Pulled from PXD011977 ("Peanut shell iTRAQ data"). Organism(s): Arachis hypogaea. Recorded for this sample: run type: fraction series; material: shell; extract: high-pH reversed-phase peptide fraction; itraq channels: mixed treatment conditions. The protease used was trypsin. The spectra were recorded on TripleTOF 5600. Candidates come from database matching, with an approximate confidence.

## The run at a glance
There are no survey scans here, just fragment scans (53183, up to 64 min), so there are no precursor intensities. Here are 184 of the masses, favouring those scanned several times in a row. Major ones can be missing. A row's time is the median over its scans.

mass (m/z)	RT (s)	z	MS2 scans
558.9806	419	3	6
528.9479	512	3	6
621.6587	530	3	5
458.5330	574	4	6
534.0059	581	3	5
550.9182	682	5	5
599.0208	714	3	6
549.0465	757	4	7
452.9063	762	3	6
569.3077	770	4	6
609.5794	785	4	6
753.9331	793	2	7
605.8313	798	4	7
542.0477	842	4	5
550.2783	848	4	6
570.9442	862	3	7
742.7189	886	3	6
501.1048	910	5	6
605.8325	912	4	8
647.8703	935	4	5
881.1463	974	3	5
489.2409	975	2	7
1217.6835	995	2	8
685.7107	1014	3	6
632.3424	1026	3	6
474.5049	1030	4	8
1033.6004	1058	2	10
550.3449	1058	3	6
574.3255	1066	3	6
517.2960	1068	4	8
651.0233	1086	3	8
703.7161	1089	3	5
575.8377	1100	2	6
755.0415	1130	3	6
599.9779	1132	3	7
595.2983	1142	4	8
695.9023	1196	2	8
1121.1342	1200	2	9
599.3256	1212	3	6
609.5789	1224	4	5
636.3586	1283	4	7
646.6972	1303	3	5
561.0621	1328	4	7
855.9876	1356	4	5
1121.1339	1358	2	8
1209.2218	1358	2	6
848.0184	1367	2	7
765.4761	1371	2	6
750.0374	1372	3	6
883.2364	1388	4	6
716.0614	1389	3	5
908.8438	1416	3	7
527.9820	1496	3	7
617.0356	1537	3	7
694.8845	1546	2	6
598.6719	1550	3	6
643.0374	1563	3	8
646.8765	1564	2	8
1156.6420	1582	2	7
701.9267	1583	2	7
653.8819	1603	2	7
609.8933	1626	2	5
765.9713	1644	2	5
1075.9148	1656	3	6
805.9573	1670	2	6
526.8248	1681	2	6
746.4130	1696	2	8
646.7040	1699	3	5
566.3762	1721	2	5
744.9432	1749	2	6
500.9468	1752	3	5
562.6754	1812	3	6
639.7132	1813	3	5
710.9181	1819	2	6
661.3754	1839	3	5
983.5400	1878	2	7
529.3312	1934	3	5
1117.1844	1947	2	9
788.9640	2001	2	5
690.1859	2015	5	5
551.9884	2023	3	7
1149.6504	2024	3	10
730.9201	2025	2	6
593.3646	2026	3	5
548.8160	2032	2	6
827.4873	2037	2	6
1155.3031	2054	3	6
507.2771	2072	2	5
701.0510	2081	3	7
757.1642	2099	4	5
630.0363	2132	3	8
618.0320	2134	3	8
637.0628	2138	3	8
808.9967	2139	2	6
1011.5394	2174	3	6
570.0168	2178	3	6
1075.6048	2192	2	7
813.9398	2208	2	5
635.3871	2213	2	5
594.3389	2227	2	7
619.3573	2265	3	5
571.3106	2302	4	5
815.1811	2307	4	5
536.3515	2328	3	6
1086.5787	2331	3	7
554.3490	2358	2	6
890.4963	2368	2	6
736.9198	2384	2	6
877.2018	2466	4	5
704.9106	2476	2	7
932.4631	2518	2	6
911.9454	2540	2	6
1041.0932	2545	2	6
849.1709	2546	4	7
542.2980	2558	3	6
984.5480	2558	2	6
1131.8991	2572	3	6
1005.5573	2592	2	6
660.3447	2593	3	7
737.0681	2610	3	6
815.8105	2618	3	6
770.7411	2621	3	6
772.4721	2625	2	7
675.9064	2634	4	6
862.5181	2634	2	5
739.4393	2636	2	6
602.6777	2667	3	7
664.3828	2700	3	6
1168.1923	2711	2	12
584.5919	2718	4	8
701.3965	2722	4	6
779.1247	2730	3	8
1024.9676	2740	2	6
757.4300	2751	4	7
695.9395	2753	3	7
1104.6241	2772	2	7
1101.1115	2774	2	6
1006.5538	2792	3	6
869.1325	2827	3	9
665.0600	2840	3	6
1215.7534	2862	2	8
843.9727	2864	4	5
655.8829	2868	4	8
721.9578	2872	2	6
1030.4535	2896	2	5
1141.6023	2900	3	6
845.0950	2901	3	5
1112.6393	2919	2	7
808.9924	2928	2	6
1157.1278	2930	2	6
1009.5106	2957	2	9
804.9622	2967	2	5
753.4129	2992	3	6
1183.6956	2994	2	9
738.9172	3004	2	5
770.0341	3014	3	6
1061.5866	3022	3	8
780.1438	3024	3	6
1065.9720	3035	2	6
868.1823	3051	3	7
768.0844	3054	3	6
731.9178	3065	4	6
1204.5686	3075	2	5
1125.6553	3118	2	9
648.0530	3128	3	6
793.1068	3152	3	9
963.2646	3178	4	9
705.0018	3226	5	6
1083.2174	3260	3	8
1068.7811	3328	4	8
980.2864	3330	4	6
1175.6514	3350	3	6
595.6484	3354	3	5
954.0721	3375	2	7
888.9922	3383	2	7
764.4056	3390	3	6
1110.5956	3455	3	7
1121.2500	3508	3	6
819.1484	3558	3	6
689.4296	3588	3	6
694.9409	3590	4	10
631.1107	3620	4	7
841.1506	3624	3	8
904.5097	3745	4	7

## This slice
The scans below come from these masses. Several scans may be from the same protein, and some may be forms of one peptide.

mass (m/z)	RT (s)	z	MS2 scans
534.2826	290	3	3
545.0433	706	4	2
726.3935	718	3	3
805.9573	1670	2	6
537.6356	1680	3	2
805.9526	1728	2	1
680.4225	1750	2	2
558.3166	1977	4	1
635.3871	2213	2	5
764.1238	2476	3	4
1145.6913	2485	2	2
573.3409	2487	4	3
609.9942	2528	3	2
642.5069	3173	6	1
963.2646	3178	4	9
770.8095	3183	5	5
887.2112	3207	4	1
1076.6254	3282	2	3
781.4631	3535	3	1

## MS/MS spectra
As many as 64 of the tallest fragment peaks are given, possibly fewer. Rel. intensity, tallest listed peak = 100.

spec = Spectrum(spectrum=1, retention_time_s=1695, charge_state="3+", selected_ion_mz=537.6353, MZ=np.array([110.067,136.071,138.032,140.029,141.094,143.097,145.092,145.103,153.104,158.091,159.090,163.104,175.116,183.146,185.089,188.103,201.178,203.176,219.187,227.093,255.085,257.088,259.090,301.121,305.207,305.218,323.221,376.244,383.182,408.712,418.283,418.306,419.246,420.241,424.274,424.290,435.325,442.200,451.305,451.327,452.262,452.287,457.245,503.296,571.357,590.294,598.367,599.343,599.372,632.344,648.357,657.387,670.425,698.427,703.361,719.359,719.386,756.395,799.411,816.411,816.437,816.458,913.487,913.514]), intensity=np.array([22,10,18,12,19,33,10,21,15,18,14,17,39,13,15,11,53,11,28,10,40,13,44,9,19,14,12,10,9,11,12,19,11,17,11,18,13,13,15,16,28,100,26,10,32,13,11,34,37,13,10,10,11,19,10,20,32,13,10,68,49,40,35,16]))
What each peak is: y1-NH3 at 158.091, y1 at 175.116, y7(2+) at 408.712, a1 at 424.290, b1 at 452.287, y8(2+) at 457.245, y4 at 503.296, a2 at 571.357, b2 at 599.343, y5 at 632.344, a3 at 670.425, b3 at 698.427, y6 at 719.359, y7-NH3 at 799.411, y7 at 816.411, y8 at 913.487
Plausible peptides: {"[iTRAQ8plex]-FFVPPSEQSLR": "99%"}
Source protein: Cupin type-1 domain-containing protein (Ahy_B06g081740, A0A444YLX0)

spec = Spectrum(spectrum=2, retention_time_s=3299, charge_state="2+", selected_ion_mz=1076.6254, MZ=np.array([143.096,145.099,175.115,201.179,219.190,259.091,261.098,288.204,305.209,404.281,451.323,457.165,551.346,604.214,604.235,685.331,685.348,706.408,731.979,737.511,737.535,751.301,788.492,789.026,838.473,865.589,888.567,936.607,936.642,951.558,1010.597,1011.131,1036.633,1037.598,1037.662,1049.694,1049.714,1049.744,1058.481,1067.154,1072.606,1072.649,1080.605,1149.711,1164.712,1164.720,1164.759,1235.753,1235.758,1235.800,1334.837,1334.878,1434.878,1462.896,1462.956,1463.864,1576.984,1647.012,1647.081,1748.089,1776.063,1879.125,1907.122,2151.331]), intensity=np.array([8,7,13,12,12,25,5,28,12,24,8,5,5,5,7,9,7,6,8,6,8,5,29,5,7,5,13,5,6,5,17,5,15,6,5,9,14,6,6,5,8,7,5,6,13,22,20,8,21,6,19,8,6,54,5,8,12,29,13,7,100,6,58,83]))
What each peak is: y2 at 288.204, b1 at 404.281, b2 at 551.346, b5 at 838.473, b6 at 951.558, y10 at 1072.606, b7 at 1080.605
Plausible peptides: {"[iTRAQ8plex]-VFSAELEGPIVFVGDIR": "90%"}
Source protein: Cupin type-1 domain-containing protein (Ahy_B03g068481, A0A445AA44)

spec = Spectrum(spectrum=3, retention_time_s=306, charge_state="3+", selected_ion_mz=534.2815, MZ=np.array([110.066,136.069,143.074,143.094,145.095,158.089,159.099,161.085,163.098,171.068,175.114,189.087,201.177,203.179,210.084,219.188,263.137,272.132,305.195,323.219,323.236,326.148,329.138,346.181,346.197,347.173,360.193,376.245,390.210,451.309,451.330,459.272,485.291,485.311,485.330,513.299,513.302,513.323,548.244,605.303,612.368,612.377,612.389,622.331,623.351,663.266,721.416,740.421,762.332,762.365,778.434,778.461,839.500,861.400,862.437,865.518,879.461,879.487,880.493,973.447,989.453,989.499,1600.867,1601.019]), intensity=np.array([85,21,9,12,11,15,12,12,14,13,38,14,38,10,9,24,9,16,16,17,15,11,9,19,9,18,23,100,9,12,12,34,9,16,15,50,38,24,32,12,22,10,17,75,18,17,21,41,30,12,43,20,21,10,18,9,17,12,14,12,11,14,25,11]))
What each peak is: y1-NH3 at 158.089, y2-H2O at 272.132, y3 at 347.173, b1 at 376.245, a2 at 485.311, b2 at 513.302, y5 at 548.244, b3 at 612.377, y6 at 663.266, b4 at 740.421, y7 at 762.332, b5 at 839.500, y8 at 861.400, y9 at 989.453
Plausible peptides: {"[iTRAQ8plex]-AHVQVVDSNGDR": "99%"}
Source protein: Cupin type-1 domain-containing protein (Ahy_B06g081740, A0A444YLX0)

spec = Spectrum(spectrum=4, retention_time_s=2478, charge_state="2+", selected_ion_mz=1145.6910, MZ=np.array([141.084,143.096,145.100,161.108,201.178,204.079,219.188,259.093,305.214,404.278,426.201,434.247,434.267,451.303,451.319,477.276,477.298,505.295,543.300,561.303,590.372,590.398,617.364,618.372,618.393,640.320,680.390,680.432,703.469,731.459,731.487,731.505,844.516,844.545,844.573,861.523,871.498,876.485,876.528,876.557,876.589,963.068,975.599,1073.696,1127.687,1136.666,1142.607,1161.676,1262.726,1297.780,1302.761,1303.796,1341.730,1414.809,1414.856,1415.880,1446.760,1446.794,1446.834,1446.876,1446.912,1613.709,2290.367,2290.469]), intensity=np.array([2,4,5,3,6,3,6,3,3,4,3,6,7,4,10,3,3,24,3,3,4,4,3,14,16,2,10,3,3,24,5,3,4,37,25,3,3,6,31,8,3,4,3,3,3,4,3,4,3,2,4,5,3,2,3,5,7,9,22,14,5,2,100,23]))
What each peak is: cleaved tag at 305.214, int. PVGGD at 426.201, b1 at 434.247, y1 at 451.319, a2 at 477.298, b2 at 505.295, a3 at 590.372, b3 at 618.372, y4 at 680.390, a4 at 703.469, b4 at 731.459, b5 at 844.545, prec-H2O(2+) at 1136.666, y8 at 1161.676, y9 at 1262.726, b10 at 1414.809, y11 at 1446.794
Plausible peptides: {"[iTRAQ8plex]-EAIILPSTWVPVGGDK[iTRAQ8plex]": "99%"}
Source protein: Cupin type-1 domain-containing protein (Ahy_B03g068481, A0A445AA44)

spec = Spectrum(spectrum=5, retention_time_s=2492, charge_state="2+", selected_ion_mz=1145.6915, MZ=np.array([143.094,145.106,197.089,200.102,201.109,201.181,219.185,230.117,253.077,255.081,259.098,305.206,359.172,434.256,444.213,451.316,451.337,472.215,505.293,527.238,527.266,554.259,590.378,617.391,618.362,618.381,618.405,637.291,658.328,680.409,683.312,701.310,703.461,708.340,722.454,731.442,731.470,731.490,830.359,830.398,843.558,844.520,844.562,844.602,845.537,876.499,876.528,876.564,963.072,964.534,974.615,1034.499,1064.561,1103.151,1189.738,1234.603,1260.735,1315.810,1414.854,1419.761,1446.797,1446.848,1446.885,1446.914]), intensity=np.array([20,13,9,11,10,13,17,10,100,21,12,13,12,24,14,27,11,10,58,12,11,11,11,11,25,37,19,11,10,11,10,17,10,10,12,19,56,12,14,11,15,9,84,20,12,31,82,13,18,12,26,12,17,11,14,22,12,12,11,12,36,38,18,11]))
Same precursor as scan 4 and at about the same time. The peaks in common include scan 4's b1, b2, b3, b4, y1 and y11.
What each peak is: b1 at 434.256, y1 at 451.316, b2 at 505.293, a3 at 590.378, b3 at 618.381, a4 at 703.461, b4 at 731.470, y6 at 876.499, y11 at 1446.797
Plausible peptides: {"[iTRAQ8plex]-EAIILPSTWVPVGGDK[iTRAQ8plex]": "90%"}
Source protein: Cupin type-1 domain-containing protein (Ahy_B03g068481, A0A445AA44)

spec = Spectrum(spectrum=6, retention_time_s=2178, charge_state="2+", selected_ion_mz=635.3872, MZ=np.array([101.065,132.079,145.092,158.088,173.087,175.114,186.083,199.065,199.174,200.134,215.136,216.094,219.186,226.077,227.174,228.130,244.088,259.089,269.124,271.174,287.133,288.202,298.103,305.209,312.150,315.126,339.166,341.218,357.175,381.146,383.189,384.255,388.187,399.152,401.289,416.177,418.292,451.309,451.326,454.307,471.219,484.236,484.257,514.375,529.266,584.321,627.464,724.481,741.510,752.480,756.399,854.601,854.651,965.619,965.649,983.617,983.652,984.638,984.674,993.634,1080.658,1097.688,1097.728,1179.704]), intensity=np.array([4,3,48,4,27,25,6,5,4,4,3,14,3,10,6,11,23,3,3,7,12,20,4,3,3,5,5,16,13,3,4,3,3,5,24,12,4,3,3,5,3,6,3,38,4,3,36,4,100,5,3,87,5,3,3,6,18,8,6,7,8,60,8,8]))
What each peak is: b3-H2O at 269.124, y2-NH3 at 271.174, b3 at 287.133, y2 at 288.202, y3-NH3 at 384.255, a4 at 388.187, b4-NH3 at 399.152, y3 at 401.289, b4 at 416.177, int. LNLL at 454.307, y4 at 514.375, b5 at 529.266, y5 at 627.464, y6-NH3 at 724.481, y6 at 741.510, b7 at 756.399, y7 at 854.601, y8-H2O at 965.619, y8 at 983.617, y9-NH3 at 1080.658, y9 at 1097.688
Plausible peptides: {"TANELNLLILR": "99%"}
Source protein: Cupin type-1 domain-containing protein (Ahy_B06g081740, A0A444YLX0)

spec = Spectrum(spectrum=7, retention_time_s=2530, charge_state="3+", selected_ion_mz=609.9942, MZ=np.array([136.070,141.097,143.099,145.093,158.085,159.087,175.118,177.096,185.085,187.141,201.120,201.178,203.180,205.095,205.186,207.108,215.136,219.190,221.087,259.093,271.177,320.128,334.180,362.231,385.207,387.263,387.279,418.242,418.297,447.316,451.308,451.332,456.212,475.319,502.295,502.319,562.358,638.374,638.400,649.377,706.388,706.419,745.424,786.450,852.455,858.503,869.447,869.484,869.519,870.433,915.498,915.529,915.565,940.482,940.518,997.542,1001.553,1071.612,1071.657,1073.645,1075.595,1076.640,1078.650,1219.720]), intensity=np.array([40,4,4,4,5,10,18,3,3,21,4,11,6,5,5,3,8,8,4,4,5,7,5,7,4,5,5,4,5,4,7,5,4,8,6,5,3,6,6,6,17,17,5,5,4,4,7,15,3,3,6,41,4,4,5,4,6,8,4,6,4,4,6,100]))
What each peak is: y1 at 175.118, b1 at 418.297, a2 at 447.316, b2 at 475.319, b3 at 638.374, y7-H2O at 870.433, b6 at 940.482
Plausible peptides: {"[iTRAQ8plex]-LGYMNGDELAERR": "45%"}
Source protein: Cupin type-1 domain-containing protein (Ahy_B03g068481, A0A445AA44), if the peptide is right

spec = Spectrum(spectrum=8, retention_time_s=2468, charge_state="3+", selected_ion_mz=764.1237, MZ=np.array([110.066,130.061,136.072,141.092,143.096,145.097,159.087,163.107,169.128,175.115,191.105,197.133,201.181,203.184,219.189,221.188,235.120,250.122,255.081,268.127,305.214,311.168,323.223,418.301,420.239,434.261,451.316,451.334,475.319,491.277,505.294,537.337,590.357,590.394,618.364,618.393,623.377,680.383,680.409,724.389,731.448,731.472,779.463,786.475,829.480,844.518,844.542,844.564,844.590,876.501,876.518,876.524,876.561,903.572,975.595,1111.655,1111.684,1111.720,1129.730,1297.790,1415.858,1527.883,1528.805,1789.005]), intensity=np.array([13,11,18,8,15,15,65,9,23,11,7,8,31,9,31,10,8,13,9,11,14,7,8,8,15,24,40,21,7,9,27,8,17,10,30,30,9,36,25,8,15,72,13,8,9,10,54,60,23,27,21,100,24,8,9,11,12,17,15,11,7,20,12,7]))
Same neutral mass as scan 4, in a different charge state and at about the same time. Recurring here: that scan's b2, b3, b4, b5, y1 and y4.
What each peak is: cleaved tag at 305.214, b1 at 434.261, y1 at 451.316, b2 at 505.294, b3 at 618.364, y3 at 623.377, y4 at 680.383, b4 at 731.472, y5 at 779.463, b5 at 844.542, y6 at 876.501, y7 at 975.595, b8-H2O at 1111.655
Plausible peptides: {"[iTRAQ8plex]-EAIILPSTWVPVGGDK[iTRAQ8plex]": "99%"}
Source protein: Cupin type-1 domain-containing protein (Ahy_B03g068481, A0A445AA44)

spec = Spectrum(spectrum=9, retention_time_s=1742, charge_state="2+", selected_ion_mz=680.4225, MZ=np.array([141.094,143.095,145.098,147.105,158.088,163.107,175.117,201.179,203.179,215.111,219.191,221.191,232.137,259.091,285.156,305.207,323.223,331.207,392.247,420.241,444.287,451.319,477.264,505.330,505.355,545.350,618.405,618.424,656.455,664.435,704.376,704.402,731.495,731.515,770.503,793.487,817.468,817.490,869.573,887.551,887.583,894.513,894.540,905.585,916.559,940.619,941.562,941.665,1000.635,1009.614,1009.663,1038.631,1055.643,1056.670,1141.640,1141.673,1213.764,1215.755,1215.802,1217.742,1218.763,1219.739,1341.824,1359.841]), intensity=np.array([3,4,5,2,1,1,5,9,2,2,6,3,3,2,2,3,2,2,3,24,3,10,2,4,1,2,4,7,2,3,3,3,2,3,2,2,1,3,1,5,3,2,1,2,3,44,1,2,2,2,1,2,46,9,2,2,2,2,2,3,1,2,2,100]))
What each peak is: y1 at 175.117, y2-NH3 at 215.111, y2 at 232.137, y3 at 331.207, a1 at 392.247, b1 at 420.241, y4 at 444.287, b2 at 477.264, y6 at 656.455, b4 at 704.376, y7 at 770.503, b5 at 817.468
Plausible peptides: {"[iTRAQ8plex]-N[Deamidated]GLNLVLVGR": "90%"}
Source protein: Very-long-chain 3-oxoacyl-CoA reductase (Ahy_B10g101737, A0A444X096)

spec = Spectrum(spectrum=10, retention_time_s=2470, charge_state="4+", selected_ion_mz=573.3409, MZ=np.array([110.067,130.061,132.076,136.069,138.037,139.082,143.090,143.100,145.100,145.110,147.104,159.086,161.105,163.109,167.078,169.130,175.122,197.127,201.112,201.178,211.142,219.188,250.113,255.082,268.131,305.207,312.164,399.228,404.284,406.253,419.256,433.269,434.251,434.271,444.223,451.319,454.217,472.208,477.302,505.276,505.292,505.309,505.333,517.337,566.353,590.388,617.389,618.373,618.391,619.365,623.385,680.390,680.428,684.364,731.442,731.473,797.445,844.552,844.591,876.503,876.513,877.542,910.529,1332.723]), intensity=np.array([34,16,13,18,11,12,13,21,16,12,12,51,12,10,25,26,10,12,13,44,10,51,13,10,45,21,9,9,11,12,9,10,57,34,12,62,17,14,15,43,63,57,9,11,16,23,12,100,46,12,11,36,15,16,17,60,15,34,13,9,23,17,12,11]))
Same neutral mass as scan 8, in a different charge state and at about the same time. Shared peaks include that scan's b1, b2, b3, b4, b5, y1, y4 and y6.
What each peak is: int. LPST at 399.228, a1 at 406.253, b1 at 434.251, y1 at 451.319, a2 at 477.302, b2 at 505.292, y2 at 566.353, a3 at 590.388, b3 at 618.373, y4 at 680.390, b4 at 731.473, b5 at 844.552, y6 at 876.513, y10-NH3 at 1332.723
Plausible peptides: {"[iTRAQ8plex]-EAIILPSTWVPVGGDK[iTRAQ8plex]": "99%"}
Source protein: Cupin type-1 domain-containing protein (Ahy_B03g068481, A0A445AA44)

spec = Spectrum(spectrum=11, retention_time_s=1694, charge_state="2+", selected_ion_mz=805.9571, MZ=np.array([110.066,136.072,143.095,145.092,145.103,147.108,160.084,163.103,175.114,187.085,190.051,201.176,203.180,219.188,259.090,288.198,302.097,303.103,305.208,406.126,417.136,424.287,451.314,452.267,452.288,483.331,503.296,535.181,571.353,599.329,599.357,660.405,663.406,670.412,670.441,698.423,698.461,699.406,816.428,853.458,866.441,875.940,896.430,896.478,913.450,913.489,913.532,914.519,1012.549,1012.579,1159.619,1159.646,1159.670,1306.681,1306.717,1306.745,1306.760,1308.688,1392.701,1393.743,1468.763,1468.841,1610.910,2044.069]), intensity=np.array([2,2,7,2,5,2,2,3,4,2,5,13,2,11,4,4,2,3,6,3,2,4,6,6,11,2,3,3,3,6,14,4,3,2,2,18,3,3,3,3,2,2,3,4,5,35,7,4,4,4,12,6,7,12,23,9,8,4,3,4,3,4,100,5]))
The same neutral mass as scan 1, at another charge and at about the same time. The peaks in common include scan 1's b1, b2, b3, y4, y7 and y8.
What each peak is: a1 at 424.287, b1 at 452.288, y4 at 503.296, a2 at 571.353, b2 at 599.357, a3 at 670.441, b3 at 698.423, y7 at 816.428, y8 at 913.489, y9 at 1012.549, y10 at 1159.619, b9-NH3 at 1306.681
Plausible peptides: {"[iTRAQ8plex]-FFVPPSEQSLR": "99%"}
Source protein: Cupin type-1 domain-containing protein (Ahy_B06g081740, A0A444YLX0)

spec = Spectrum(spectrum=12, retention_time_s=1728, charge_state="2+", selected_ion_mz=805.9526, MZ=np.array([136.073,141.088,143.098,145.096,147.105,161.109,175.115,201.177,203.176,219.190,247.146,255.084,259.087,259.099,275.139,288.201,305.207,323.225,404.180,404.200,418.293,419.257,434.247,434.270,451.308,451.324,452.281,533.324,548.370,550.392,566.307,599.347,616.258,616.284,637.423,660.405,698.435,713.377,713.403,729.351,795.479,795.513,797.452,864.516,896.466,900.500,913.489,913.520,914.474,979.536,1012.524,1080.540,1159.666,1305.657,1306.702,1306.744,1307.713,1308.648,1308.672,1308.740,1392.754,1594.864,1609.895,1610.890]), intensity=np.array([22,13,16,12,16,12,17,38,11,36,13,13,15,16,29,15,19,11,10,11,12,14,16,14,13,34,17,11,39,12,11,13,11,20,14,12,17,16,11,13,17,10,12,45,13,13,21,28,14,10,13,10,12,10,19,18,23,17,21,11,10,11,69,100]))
The same neutral mass as scan 1, at another charge. Shared peaks include that scan's b1, b2 and y8.
What each peak is: y2 at 288.201, b1 at 452.281, b2 at 599.347, b4 at 795.479, y8 at 913.489, y9 at 1012.524, b9-H2O at 1305.657, prec at 1610.890
Plausible peptides: {"[iTRAQ8plex]-FFVPPSEQSLR": "90%"}
Source protein: Cupin type-1 domain-containing protein (Ahy_B06g081740, A0A444YLX0)

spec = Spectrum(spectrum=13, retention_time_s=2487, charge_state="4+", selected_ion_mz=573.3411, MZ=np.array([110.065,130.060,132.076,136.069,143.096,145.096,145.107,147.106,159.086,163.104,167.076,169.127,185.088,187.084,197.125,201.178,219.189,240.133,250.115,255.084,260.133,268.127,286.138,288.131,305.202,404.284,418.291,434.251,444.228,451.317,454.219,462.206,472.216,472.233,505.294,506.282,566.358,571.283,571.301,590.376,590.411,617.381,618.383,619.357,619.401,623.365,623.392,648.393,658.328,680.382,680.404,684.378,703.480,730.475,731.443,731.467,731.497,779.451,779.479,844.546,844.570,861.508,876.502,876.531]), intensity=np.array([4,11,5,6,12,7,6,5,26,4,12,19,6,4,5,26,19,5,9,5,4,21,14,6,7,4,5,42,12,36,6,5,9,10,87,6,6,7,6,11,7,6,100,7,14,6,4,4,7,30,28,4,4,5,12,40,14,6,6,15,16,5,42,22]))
The same precursor as scan 10 and at about the same time. Shared peaks include scan 10's b1, b2, b3, b4, b5, y1, y4 and y6.
What each peak is: int. PST-H2O at 268.127, int. PST at 286.138, int. TW at 288.131, b1 at 434.251, y1 at 451.317, int. PSTW at 472.216, b2 at 505.294, int. PSTWV at 571.283, a3 at 590.376, b3 at 618.383, y3 at 623.365, y4 at 680.382, b4 at 731.467, y5 at 779.451, b5 at 844.546, y6 at 876.502
Plausible peptides: {"[iTRAQ8plex]-EAIILPSTWVPVGGDK[iTRAQ8plex]": "99%"}
Source protein: Cupin type-1 domain-containing protein (Ahy_B03g068481, A0A445AA44)

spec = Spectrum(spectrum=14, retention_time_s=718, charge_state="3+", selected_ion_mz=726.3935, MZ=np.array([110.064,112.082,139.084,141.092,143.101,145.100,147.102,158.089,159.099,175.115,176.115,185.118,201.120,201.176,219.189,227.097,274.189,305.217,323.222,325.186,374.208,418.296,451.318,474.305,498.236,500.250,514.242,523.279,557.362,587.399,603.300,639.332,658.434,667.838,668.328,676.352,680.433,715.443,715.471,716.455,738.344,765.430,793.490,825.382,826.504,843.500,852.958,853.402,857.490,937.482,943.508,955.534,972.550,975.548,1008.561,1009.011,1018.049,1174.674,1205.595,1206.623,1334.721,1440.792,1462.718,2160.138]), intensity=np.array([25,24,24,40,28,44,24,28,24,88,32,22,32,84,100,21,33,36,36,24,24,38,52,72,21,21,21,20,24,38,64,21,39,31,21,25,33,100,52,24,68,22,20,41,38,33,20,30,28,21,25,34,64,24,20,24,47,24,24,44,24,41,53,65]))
What each peak is: y2 at 274.189, b1 at 418.296, y4 at 474.305, b2-NH3 at 557.362, b8(2+) at 603.300, y6 at 658.434, b9(2+) at 667.838, y7 at 715.443, y8 at 843.500, b5-NH3 at 857.490, y9-NH3 at 955.534, y9 at 972.550, b8 at 1205.595, b10 at 1462.718
Plausible peptides: {"[iTRAQ8plex]-LRGENESDEQGAIVTVR": "90%"}
Source protein: Cupin type-1 domain-containing protein (Ahy_B06g081740, A0A444YLX0)

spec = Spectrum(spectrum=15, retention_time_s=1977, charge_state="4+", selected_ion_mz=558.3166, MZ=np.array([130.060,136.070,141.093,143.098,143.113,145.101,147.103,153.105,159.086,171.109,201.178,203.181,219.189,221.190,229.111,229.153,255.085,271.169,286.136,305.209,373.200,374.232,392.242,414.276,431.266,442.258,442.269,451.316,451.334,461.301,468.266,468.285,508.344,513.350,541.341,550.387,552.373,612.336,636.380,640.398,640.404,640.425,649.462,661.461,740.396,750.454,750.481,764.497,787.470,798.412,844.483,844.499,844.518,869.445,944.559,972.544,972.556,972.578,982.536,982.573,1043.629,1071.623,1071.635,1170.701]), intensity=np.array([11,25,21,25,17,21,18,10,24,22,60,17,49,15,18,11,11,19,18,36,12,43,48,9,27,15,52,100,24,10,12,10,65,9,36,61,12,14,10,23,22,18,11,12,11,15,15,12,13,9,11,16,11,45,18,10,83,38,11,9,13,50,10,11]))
What each peak is: y1 at 451.316, b1 at 468.285, y2 at 508.344, b3 at 612.336, b4 at 798.412, y14-H2O(2+) at 844.483, b5 at 869.445, b6 at 982.536
Plausible peptides: {"[iTRAQ8plex]-YGSWALVTGPTDGIGK[iTRAQ8plex]": "90%"}
Source protein: Very-long-chain 3-oxoacyl-CoA reductase (Ahy_B10g101737, A0A444X096)
Likely co-fragmented peptide: [iTRAQ8plex]-HVVFGQVVEGLDVVK[iTRAQ8plex], 4+, precursor 559.09. Ions: b2 at 541.341, y2 at 550.387, y3 at 649.462, b5 at 844.499, b6 at 972.556, b7 at 1071.635, b8 at 1170.701

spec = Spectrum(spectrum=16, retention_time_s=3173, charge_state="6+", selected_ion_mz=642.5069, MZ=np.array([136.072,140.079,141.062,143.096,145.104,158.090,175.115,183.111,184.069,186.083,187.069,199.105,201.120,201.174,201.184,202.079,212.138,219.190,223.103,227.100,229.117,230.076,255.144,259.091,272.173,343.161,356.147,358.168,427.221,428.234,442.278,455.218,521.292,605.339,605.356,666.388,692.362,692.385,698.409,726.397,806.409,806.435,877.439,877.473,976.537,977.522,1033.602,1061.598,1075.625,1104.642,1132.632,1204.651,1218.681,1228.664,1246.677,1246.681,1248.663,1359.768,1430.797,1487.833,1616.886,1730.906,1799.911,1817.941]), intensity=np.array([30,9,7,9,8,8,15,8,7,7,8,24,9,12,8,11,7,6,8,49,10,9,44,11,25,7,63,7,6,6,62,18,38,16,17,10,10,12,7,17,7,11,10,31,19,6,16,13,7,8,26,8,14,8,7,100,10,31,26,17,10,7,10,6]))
What each peak is: y1-NH3 at 158.090, y2-NH3 at 255.144, y2 at 272.173, int. IDN at 343.161, int. PEE at 356.147, y4 at 442.278, int. PEEV at 455.218, b2 at 521.292, y5 at 605.339, y6 at 692.362, y7 at 806.409, y8 at 877.439, y9 at 976.537, a7 at 1033.602, b7 at 1061.598, a8 at 1104.642, b8 at 1132.632, y11 at 1204.651, a9 at 1218.681, b9-H2O at 1228.664, b9 at 1246.677, b10 at 1359.768, b11 at 1430.797, b12 at 1487.833, b13 at 1616.886, b14 at 1730.906, b15-H2O at 1799.911, b15 at 1817.941
Plausible peptides: {"[iTRAQ8plex]-TDSRPSIANLAGENSFIDNLPEEVVANSYGLPR": "99%"}
Source protein: Cupin type-1 domain-containing protein (Ahy_B06g081740, A0A444YLX0)

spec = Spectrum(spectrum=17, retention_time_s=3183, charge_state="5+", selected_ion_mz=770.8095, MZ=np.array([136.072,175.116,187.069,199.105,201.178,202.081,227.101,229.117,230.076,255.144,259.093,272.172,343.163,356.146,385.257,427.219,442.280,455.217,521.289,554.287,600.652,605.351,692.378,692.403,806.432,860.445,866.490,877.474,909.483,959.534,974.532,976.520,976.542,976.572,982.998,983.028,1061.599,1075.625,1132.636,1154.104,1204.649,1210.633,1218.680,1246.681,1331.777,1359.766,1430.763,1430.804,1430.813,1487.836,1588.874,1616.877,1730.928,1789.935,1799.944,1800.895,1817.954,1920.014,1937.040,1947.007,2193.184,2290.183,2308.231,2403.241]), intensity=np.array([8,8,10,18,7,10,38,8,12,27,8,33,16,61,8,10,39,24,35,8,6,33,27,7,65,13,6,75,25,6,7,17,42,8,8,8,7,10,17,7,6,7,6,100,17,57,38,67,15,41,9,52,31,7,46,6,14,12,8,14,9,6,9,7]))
Same neutral mass as scan 16, at another charge and at about the same time. The peaks in common include that scan's b14, b15, y2, y4, y5, y6, y9 and y11.
What each peak is: y1 at 175.116, y2-NH3 at 255.144, int. EE at 259.093, y2 at 272.172, int. IDN at 343.163, int. PEE at 356.146, y3 at 385.257, y4 at 442.280, int. PEEV at 455.217, b2 at 521.289, int. PEEVV at 554.287, y5 at 605.351, y6 at 692.378, y7 at 806.432, y8-NH3 at 860.445, y8 at 877.474, b15(2+) at 909.483, y9 at 976.520, b16(2+) at 982.998, b7 at 1061.599, b8 at 1132.636, b19(2+) at 1154.104, y11 at 1204.649, b20(2+) at 1210.633, a9 at 1218.680, b9 at 1246.681, a10 at 1331.777, b10 at 1359.766, y13 at 1430.763, b11 at 1430.804, b12 at 1487.836, a13 at 1588.874, b13 at 1616.877, b14 at 1730.928, b31(2+) at 1789.935, b15-H2O at 1799.944, b15-NH3 at 1800.895, b15 at 1817.954, b16-H2O at 1947.007, b19-NH3 at 2290.183, b20-NH3 at 2403.241
Plausible peptides: {"[iTRAQ8plex]-TDSRPSIANLAGENSFIDNLPEEVVANSYGLPR": "99%"}
Source protein: Cupin type-1 domain-containing protein (Ahy_B06g081740, A0A444YLX0)

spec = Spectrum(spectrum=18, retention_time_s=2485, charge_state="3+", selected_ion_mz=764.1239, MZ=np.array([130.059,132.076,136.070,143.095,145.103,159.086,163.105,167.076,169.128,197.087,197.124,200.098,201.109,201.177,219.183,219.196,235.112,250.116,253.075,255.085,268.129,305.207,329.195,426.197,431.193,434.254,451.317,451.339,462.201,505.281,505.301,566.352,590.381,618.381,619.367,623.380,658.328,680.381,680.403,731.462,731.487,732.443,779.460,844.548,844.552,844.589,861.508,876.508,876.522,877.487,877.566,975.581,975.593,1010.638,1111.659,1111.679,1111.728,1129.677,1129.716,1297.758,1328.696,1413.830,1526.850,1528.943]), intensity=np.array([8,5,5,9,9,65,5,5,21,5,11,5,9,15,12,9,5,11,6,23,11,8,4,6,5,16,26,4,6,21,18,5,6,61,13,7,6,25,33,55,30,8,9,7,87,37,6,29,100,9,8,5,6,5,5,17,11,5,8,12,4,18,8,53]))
The same precursor as scan 8 and at about the same time. Recurring here: scan 8's b2, b4, b5, y1, y4, y5, y6 and y7.
What each peak is: int. PVGGD at 426.197, b1 at 434.254, y1 at 451.317, b2 at 505.301, y2 at 566.352, a3 at 590.381, b3 at 618.381, y4 at 680.381, b4 at 731.462, y5 at 779.460, b5 at 844.548, y6 at 876.508, y7 at 975.581, b7-H2O at 1010.638, b8-H2O at 1111.659, b8 at 1129.677, b9-H2O at 1297.758
Plausible peptides: {"[iTRAQ8plex]-EAIILPSTWVPVGGDK[iTRAQ8plex]": "99%"}
Source protein: Cupin type-1 domain-containing protein (Ahy_B03g068481, A0A445AA44)

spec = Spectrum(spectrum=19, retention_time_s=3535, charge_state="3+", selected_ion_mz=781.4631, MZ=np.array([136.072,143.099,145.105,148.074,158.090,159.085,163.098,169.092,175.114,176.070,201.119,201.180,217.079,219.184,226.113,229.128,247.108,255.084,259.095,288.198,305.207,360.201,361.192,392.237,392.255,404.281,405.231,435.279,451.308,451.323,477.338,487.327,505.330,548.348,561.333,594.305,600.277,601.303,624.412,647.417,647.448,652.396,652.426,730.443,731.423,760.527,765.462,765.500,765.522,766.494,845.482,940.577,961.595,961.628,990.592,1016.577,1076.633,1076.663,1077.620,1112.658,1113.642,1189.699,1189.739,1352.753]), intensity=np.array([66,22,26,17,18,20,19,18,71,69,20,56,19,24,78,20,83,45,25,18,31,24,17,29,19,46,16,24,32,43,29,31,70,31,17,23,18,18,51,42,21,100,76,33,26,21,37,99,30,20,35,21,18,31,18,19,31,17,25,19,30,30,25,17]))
What each peak is: y1-NH3 at 158.090, y2 at 288.198, y3 at 435.279, a2 at 477.338, b2-H2O at 487.327, b2 at 505.330, y4 at 548.348, a3 at 624.412, y5 at 647.417, b3 at 652.396, y8 at 961.595, b6 at 990.592, y10 at 1189.699, y11 at 1352.753
Plausible peptides: {"[iTRAQ8plex]-SLFIPQYLDSNLVIFIR": "99%"}
Source protein: Cupin type-1 domain-containing protein (Ahy_B03g068481, A0A445AA44)

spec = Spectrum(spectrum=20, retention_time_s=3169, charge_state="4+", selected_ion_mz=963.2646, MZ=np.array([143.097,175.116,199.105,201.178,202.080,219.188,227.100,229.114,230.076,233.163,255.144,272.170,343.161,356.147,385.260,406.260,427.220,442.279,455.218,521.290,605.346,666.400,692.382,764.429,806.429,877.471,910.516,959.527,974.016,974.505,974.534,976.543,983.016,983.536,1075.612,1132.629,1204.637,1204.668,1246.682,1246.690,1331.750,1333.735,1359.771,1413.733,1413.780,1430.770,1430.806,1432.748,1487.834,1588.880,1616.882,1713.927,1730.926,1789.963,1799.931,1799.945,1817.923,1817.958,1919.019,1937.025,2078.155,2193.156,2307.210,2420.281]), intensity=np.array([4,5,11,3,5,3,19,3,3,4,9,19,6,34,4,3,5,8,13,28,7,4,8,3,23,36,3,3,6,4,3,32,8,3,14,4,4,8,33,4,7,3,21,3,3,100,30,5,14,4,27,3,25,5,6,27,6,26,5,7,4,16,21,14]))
Same neutral mass as scan 17, at another charge and at about the same time. Shared peaks include scan 17's y3, y4, y5, y6, y7, y8, y11 and y13.
What each peak is: y1 at 175.116, y2-NH3 at 255.144, y2 at 272.170, int. PEE at 356.147, y3 at 385.260, b1 at 406.260, y4 at 442.279, int. PEEV at 455.218, b2 at 521.290, y5 at 605.346, y6 at 692.382, b4 at 764.429, y7 at 806.429, y8 at 877.471, b16-H2O(2+) at 974.016, b16-NH3(2+) at 974.505, y9 at 976.543, b16(2+) at 983.016, y10 at 1075.612, b8 at 1132.629, y11 at 1204.637, b9 at 1246.682, b10 at 1359.771, y13-NH3 at 1413.733, b11-NH3 at 1413.780, y13 at 1430.770, b11 at 1430.806, b12 at 1487.834, a13 at 1588.880, b13 at 1616.882, b14 at 1730.926, a15 at 1789.963, b15-H2O at 1799.931, b15 at 1817.923, b18 at 2193.156, b19 at 2307.210, b20 at 2420.281
Plausible peptides: {"[iTRAQ8plex]-TDSRPSIANLAGENSFIDNLPEEVVANSYGLPR": "99%"}
Source protein: Cupin type-1 domain-containing protein (Ahy_B06g081740, A0A444YLX0)

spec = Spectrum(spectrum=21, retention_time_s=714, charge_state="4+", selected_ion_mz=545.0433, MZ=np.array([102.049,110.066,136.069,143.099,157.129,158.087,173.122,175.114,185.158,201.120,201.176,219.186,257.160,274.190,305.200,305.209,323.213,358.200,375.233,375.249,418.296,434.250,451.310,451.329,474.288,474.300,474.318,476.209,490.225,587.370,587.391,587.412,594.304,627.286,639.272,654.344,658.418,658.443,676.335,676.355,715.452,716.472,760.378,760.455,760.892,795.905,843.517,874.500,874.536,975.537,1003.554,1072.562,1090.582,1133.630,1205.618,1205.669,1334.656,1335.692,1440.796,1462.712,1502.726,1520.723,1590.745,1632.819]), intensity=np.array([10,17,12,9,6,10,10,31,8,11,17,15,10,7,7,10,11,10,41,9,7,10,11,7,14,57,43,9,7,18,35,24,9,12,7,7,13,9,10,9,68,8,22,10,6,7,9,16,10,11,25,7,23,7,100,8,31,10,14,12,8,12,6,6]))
The same neutral mass as scan 14, in a different charge state and at about the same time. Recurring here: that scan's b1, b8, b10, y2, y4, y7 and y8.
What each peak is: y2-NH3 at 257.160, y2 at 274.190, y3 at 375.233, b1 at 418.296, y4 at 474.300, y5 at 587.391, b8-H2O(2+) at 594.304, y6 at 658.418, y7 at 715.452, b11(2+) at 760.378, b4 at 760.455, y8 at 843.517, b5 at 874.500, b6 at 1003.554, b7-H2O at 1072.562, b7 at 1090.582, b8 at 1205.618, b9 at 1334.656, b10 at 1462.712, b11-NH3 at 1502.726, b12 at 1590.745
Plausible peptides: {"[iTRAQ8plex]-LRGENESDEQGAIVTVR": "99%"}
Source protein: Cupin type-1 domain-containing protein (Ahy_B06g081740, A0A444YLX0)

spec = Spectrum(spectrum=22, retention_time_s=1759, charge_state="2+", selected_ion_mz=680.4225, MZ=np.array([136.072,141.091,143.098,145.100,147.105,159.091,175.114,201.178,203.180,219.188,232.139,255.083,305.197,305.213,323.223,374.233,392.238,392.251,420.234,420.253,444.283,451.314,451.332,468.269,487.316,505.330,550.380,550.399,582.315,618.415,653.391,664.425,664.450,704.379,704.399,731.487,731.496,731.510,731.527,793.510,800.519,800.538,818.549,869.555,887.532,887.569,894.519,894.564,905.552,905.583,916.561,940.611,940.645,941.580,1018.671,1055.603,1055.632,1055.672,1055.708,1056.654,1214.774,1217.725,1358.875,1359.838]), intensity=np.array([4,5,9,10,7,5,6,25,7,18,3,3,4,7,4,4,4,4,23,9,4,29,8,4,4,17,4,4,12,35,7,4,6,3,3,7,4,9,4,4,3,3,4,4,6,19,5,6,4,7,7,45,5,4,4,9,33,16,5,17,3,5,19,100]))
What each peak is: nothing assigned
Plausible peptides: unassigned

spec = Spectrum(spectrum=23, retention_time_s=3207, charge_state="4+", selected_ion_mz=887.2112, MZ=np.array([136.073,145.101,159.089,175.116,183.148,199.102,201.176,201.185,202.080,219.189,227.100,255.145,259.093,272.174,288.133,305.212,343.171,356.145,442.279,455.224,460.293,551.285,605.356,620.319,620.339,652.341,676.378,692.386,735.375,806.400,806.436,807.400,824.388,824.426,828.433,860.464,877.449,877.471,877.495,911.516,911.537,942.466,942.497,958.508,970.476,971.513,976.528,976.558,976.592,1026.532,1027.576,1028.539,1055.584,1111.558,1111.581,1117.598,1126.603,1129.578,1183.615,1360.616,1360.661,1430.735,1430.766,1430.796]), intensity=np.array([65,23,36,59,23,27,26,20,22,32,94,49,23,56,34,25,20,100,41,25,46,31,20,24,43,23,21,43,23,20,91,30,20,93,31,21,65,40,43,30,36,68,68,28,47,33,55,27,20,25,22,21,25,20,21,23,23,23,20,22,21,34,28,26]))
Against scan 16, this peptide measures about 304.18 Da lighter. Shared peaks include that scan's y2, y4, y7, y8 and y9. Moved by the same mass: scan 16's b8 to 828.433, b11 to 1126.603.
What each peak is: y1 at 175.116, y2-NH3 at 255.145, y2 at 272.174, int. PEE at 356.145, y4 at 442.279, y5 at 605.356, y6 at 692.386, y7 at 806.400, b8 at 828.433, y8 at 877.449, b9 at 942.466, y9-H2O at 958.508, y9 at 976.528, b11 at 1126.603, b12 at 1183.615, y13 at 1430.735
Plausible peptides: {"TDSRPSIANLAGENSFIDNLPEEVVANSYGLPR": "90%"}
Source protein: Cupin type-1 domain-containing protein (Ahy_B06g081740, A0A444YLX0)

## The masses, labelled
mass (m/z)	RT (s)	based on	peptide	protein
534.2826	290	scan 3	[iTRAQ8plex]-AHVQVVDSNGDR	Cupin type-1 domain-containing protein (A0A444YLX0)
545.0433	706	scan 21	[iTRAQ8plex]-LRGENESDEQGAIVTVR	Cupin type-1 domain-containing protein (A0A444YLX0)
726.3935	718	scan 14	[iTRAQ8plex]-LRGENESDEQGAIVTVR	Cupin type-1 domain-containing protein (A0A444YLX0)
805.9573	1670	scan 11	[iTRAQ8plex]-FFVPPSEQSLR	Cupin type-1 domain-containing protein (A0A444YLX0)
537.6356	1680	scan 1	[iTRAQ8plex]-FFVPPSEQSLR	Cupin type-1 domain-containing protein (A0A444YLX0)
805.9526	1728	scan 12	[iTRAQ8plex]-FFVPPSEQSLR	Cupin type-1 domain-containing protein (A0A444YLX0)
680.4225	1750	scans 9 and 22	[iTRAQ8plex]-N[Deamidated]GLNLVLVGR	Very-long-chain 3-oxoacyl-CoA reductase (A0A444X096)
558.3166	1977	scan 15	[iTRAQ8plex]-YGSWALVTGPTDGIGK[iTRAQ8plex]	Very-long-chain 3-oxoacyl-CoA reductase (A0A444X096)
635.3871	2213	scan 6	TANELNLLILR	Cupin type-1 domain-containing protein (A0A444YLX0)
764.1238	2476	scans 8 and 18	[iTRAQ8plex]-EAIILPSTWVPVGGDK[iTRAQ8plex]	Cupin type-1 domain-containing protein (A0A445AA44)
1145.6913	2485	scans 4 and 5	[iTRAQ8plex]-EAIILPSTWVPVGGDK[iTRAQ8plex]	Cupin type-1 domain-containing protein (A0A445AA44)
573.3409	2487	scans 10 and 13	[iTRAQ8plex]-EAIILPSTWVPVGGDK[iTRAQ8plex]	Cupin type-1 domain-containing protein (A0A445AA44)
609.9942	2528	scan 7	[iTRAQ8plex]-LGYMNGDELAERR (only a guess)	Cupin type-1 domain-containing protein (A0A445AA44), if the peptide is right
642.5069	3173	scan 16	[iTRAQ8plex]-TDSRPSIANLAGENSFIDNLPEEVVANSYGLPR	Cupin type-1 domain-containing protein (A0A444YLX0)
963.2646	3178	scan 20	[iTRAQ8plex]-TDSRPSIANLAGENSFIDNLPEEVVANSYGLPR	Cupin type-1 domain-containing protein (A0A444YLX0)
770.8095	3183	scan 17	[iTRAQ8plex]-TDSRPSIANLAGENSFIDNLPEEVVANSYGLPR	Cupin type-1 domain-containing protein (A0A444YLX0)
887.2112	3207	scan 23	TDSRPSIANLAGENSFIDNLPEEVVANSYGLPR	Cupin type-1 domain-containing protein (A0A444YLX0)
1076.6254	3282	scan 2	[iTRAQ8plex]-VFSAELEGPIVFVGDIR	Cupin type-1 domain-containing protein (A0A445AA44)
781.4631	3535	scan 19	[iTRAQ8plex]-SLFIPQYLDSNLVIFIR	Cupin type-1 domain-containing protein (A0A445AA44)

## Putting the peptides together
- Scans 1, 3, 6, 11, 12, 14, 16, 17, 20, 21 and 23: 5 peptides of Cupin type-1 domain-containing protein (Ahy_B06g081740, A0A444YLX0). These scans cover residues 318-334, 419-429, 465-476, 512-544 and 558-568 of its 571 residues.
- Scans 2, 4, 5, 8, 10, 13, 18 and 19: 3 peptides of Cupin type-1 domain-containing protein (Ahy_B03g068481, A0A445AA44). These scans cover residues 102-118, 216-232 and 470-485 of its 602 residues. Scan 7 may belong here too.
- Scans 9 and 15: 2 peptides of Very-long-chain 3-oxoacyl-CoA reductase (Ahy_B10g101737, A0A444X096). These scans cover residues 52-67 and 76-85 of its 321 residues.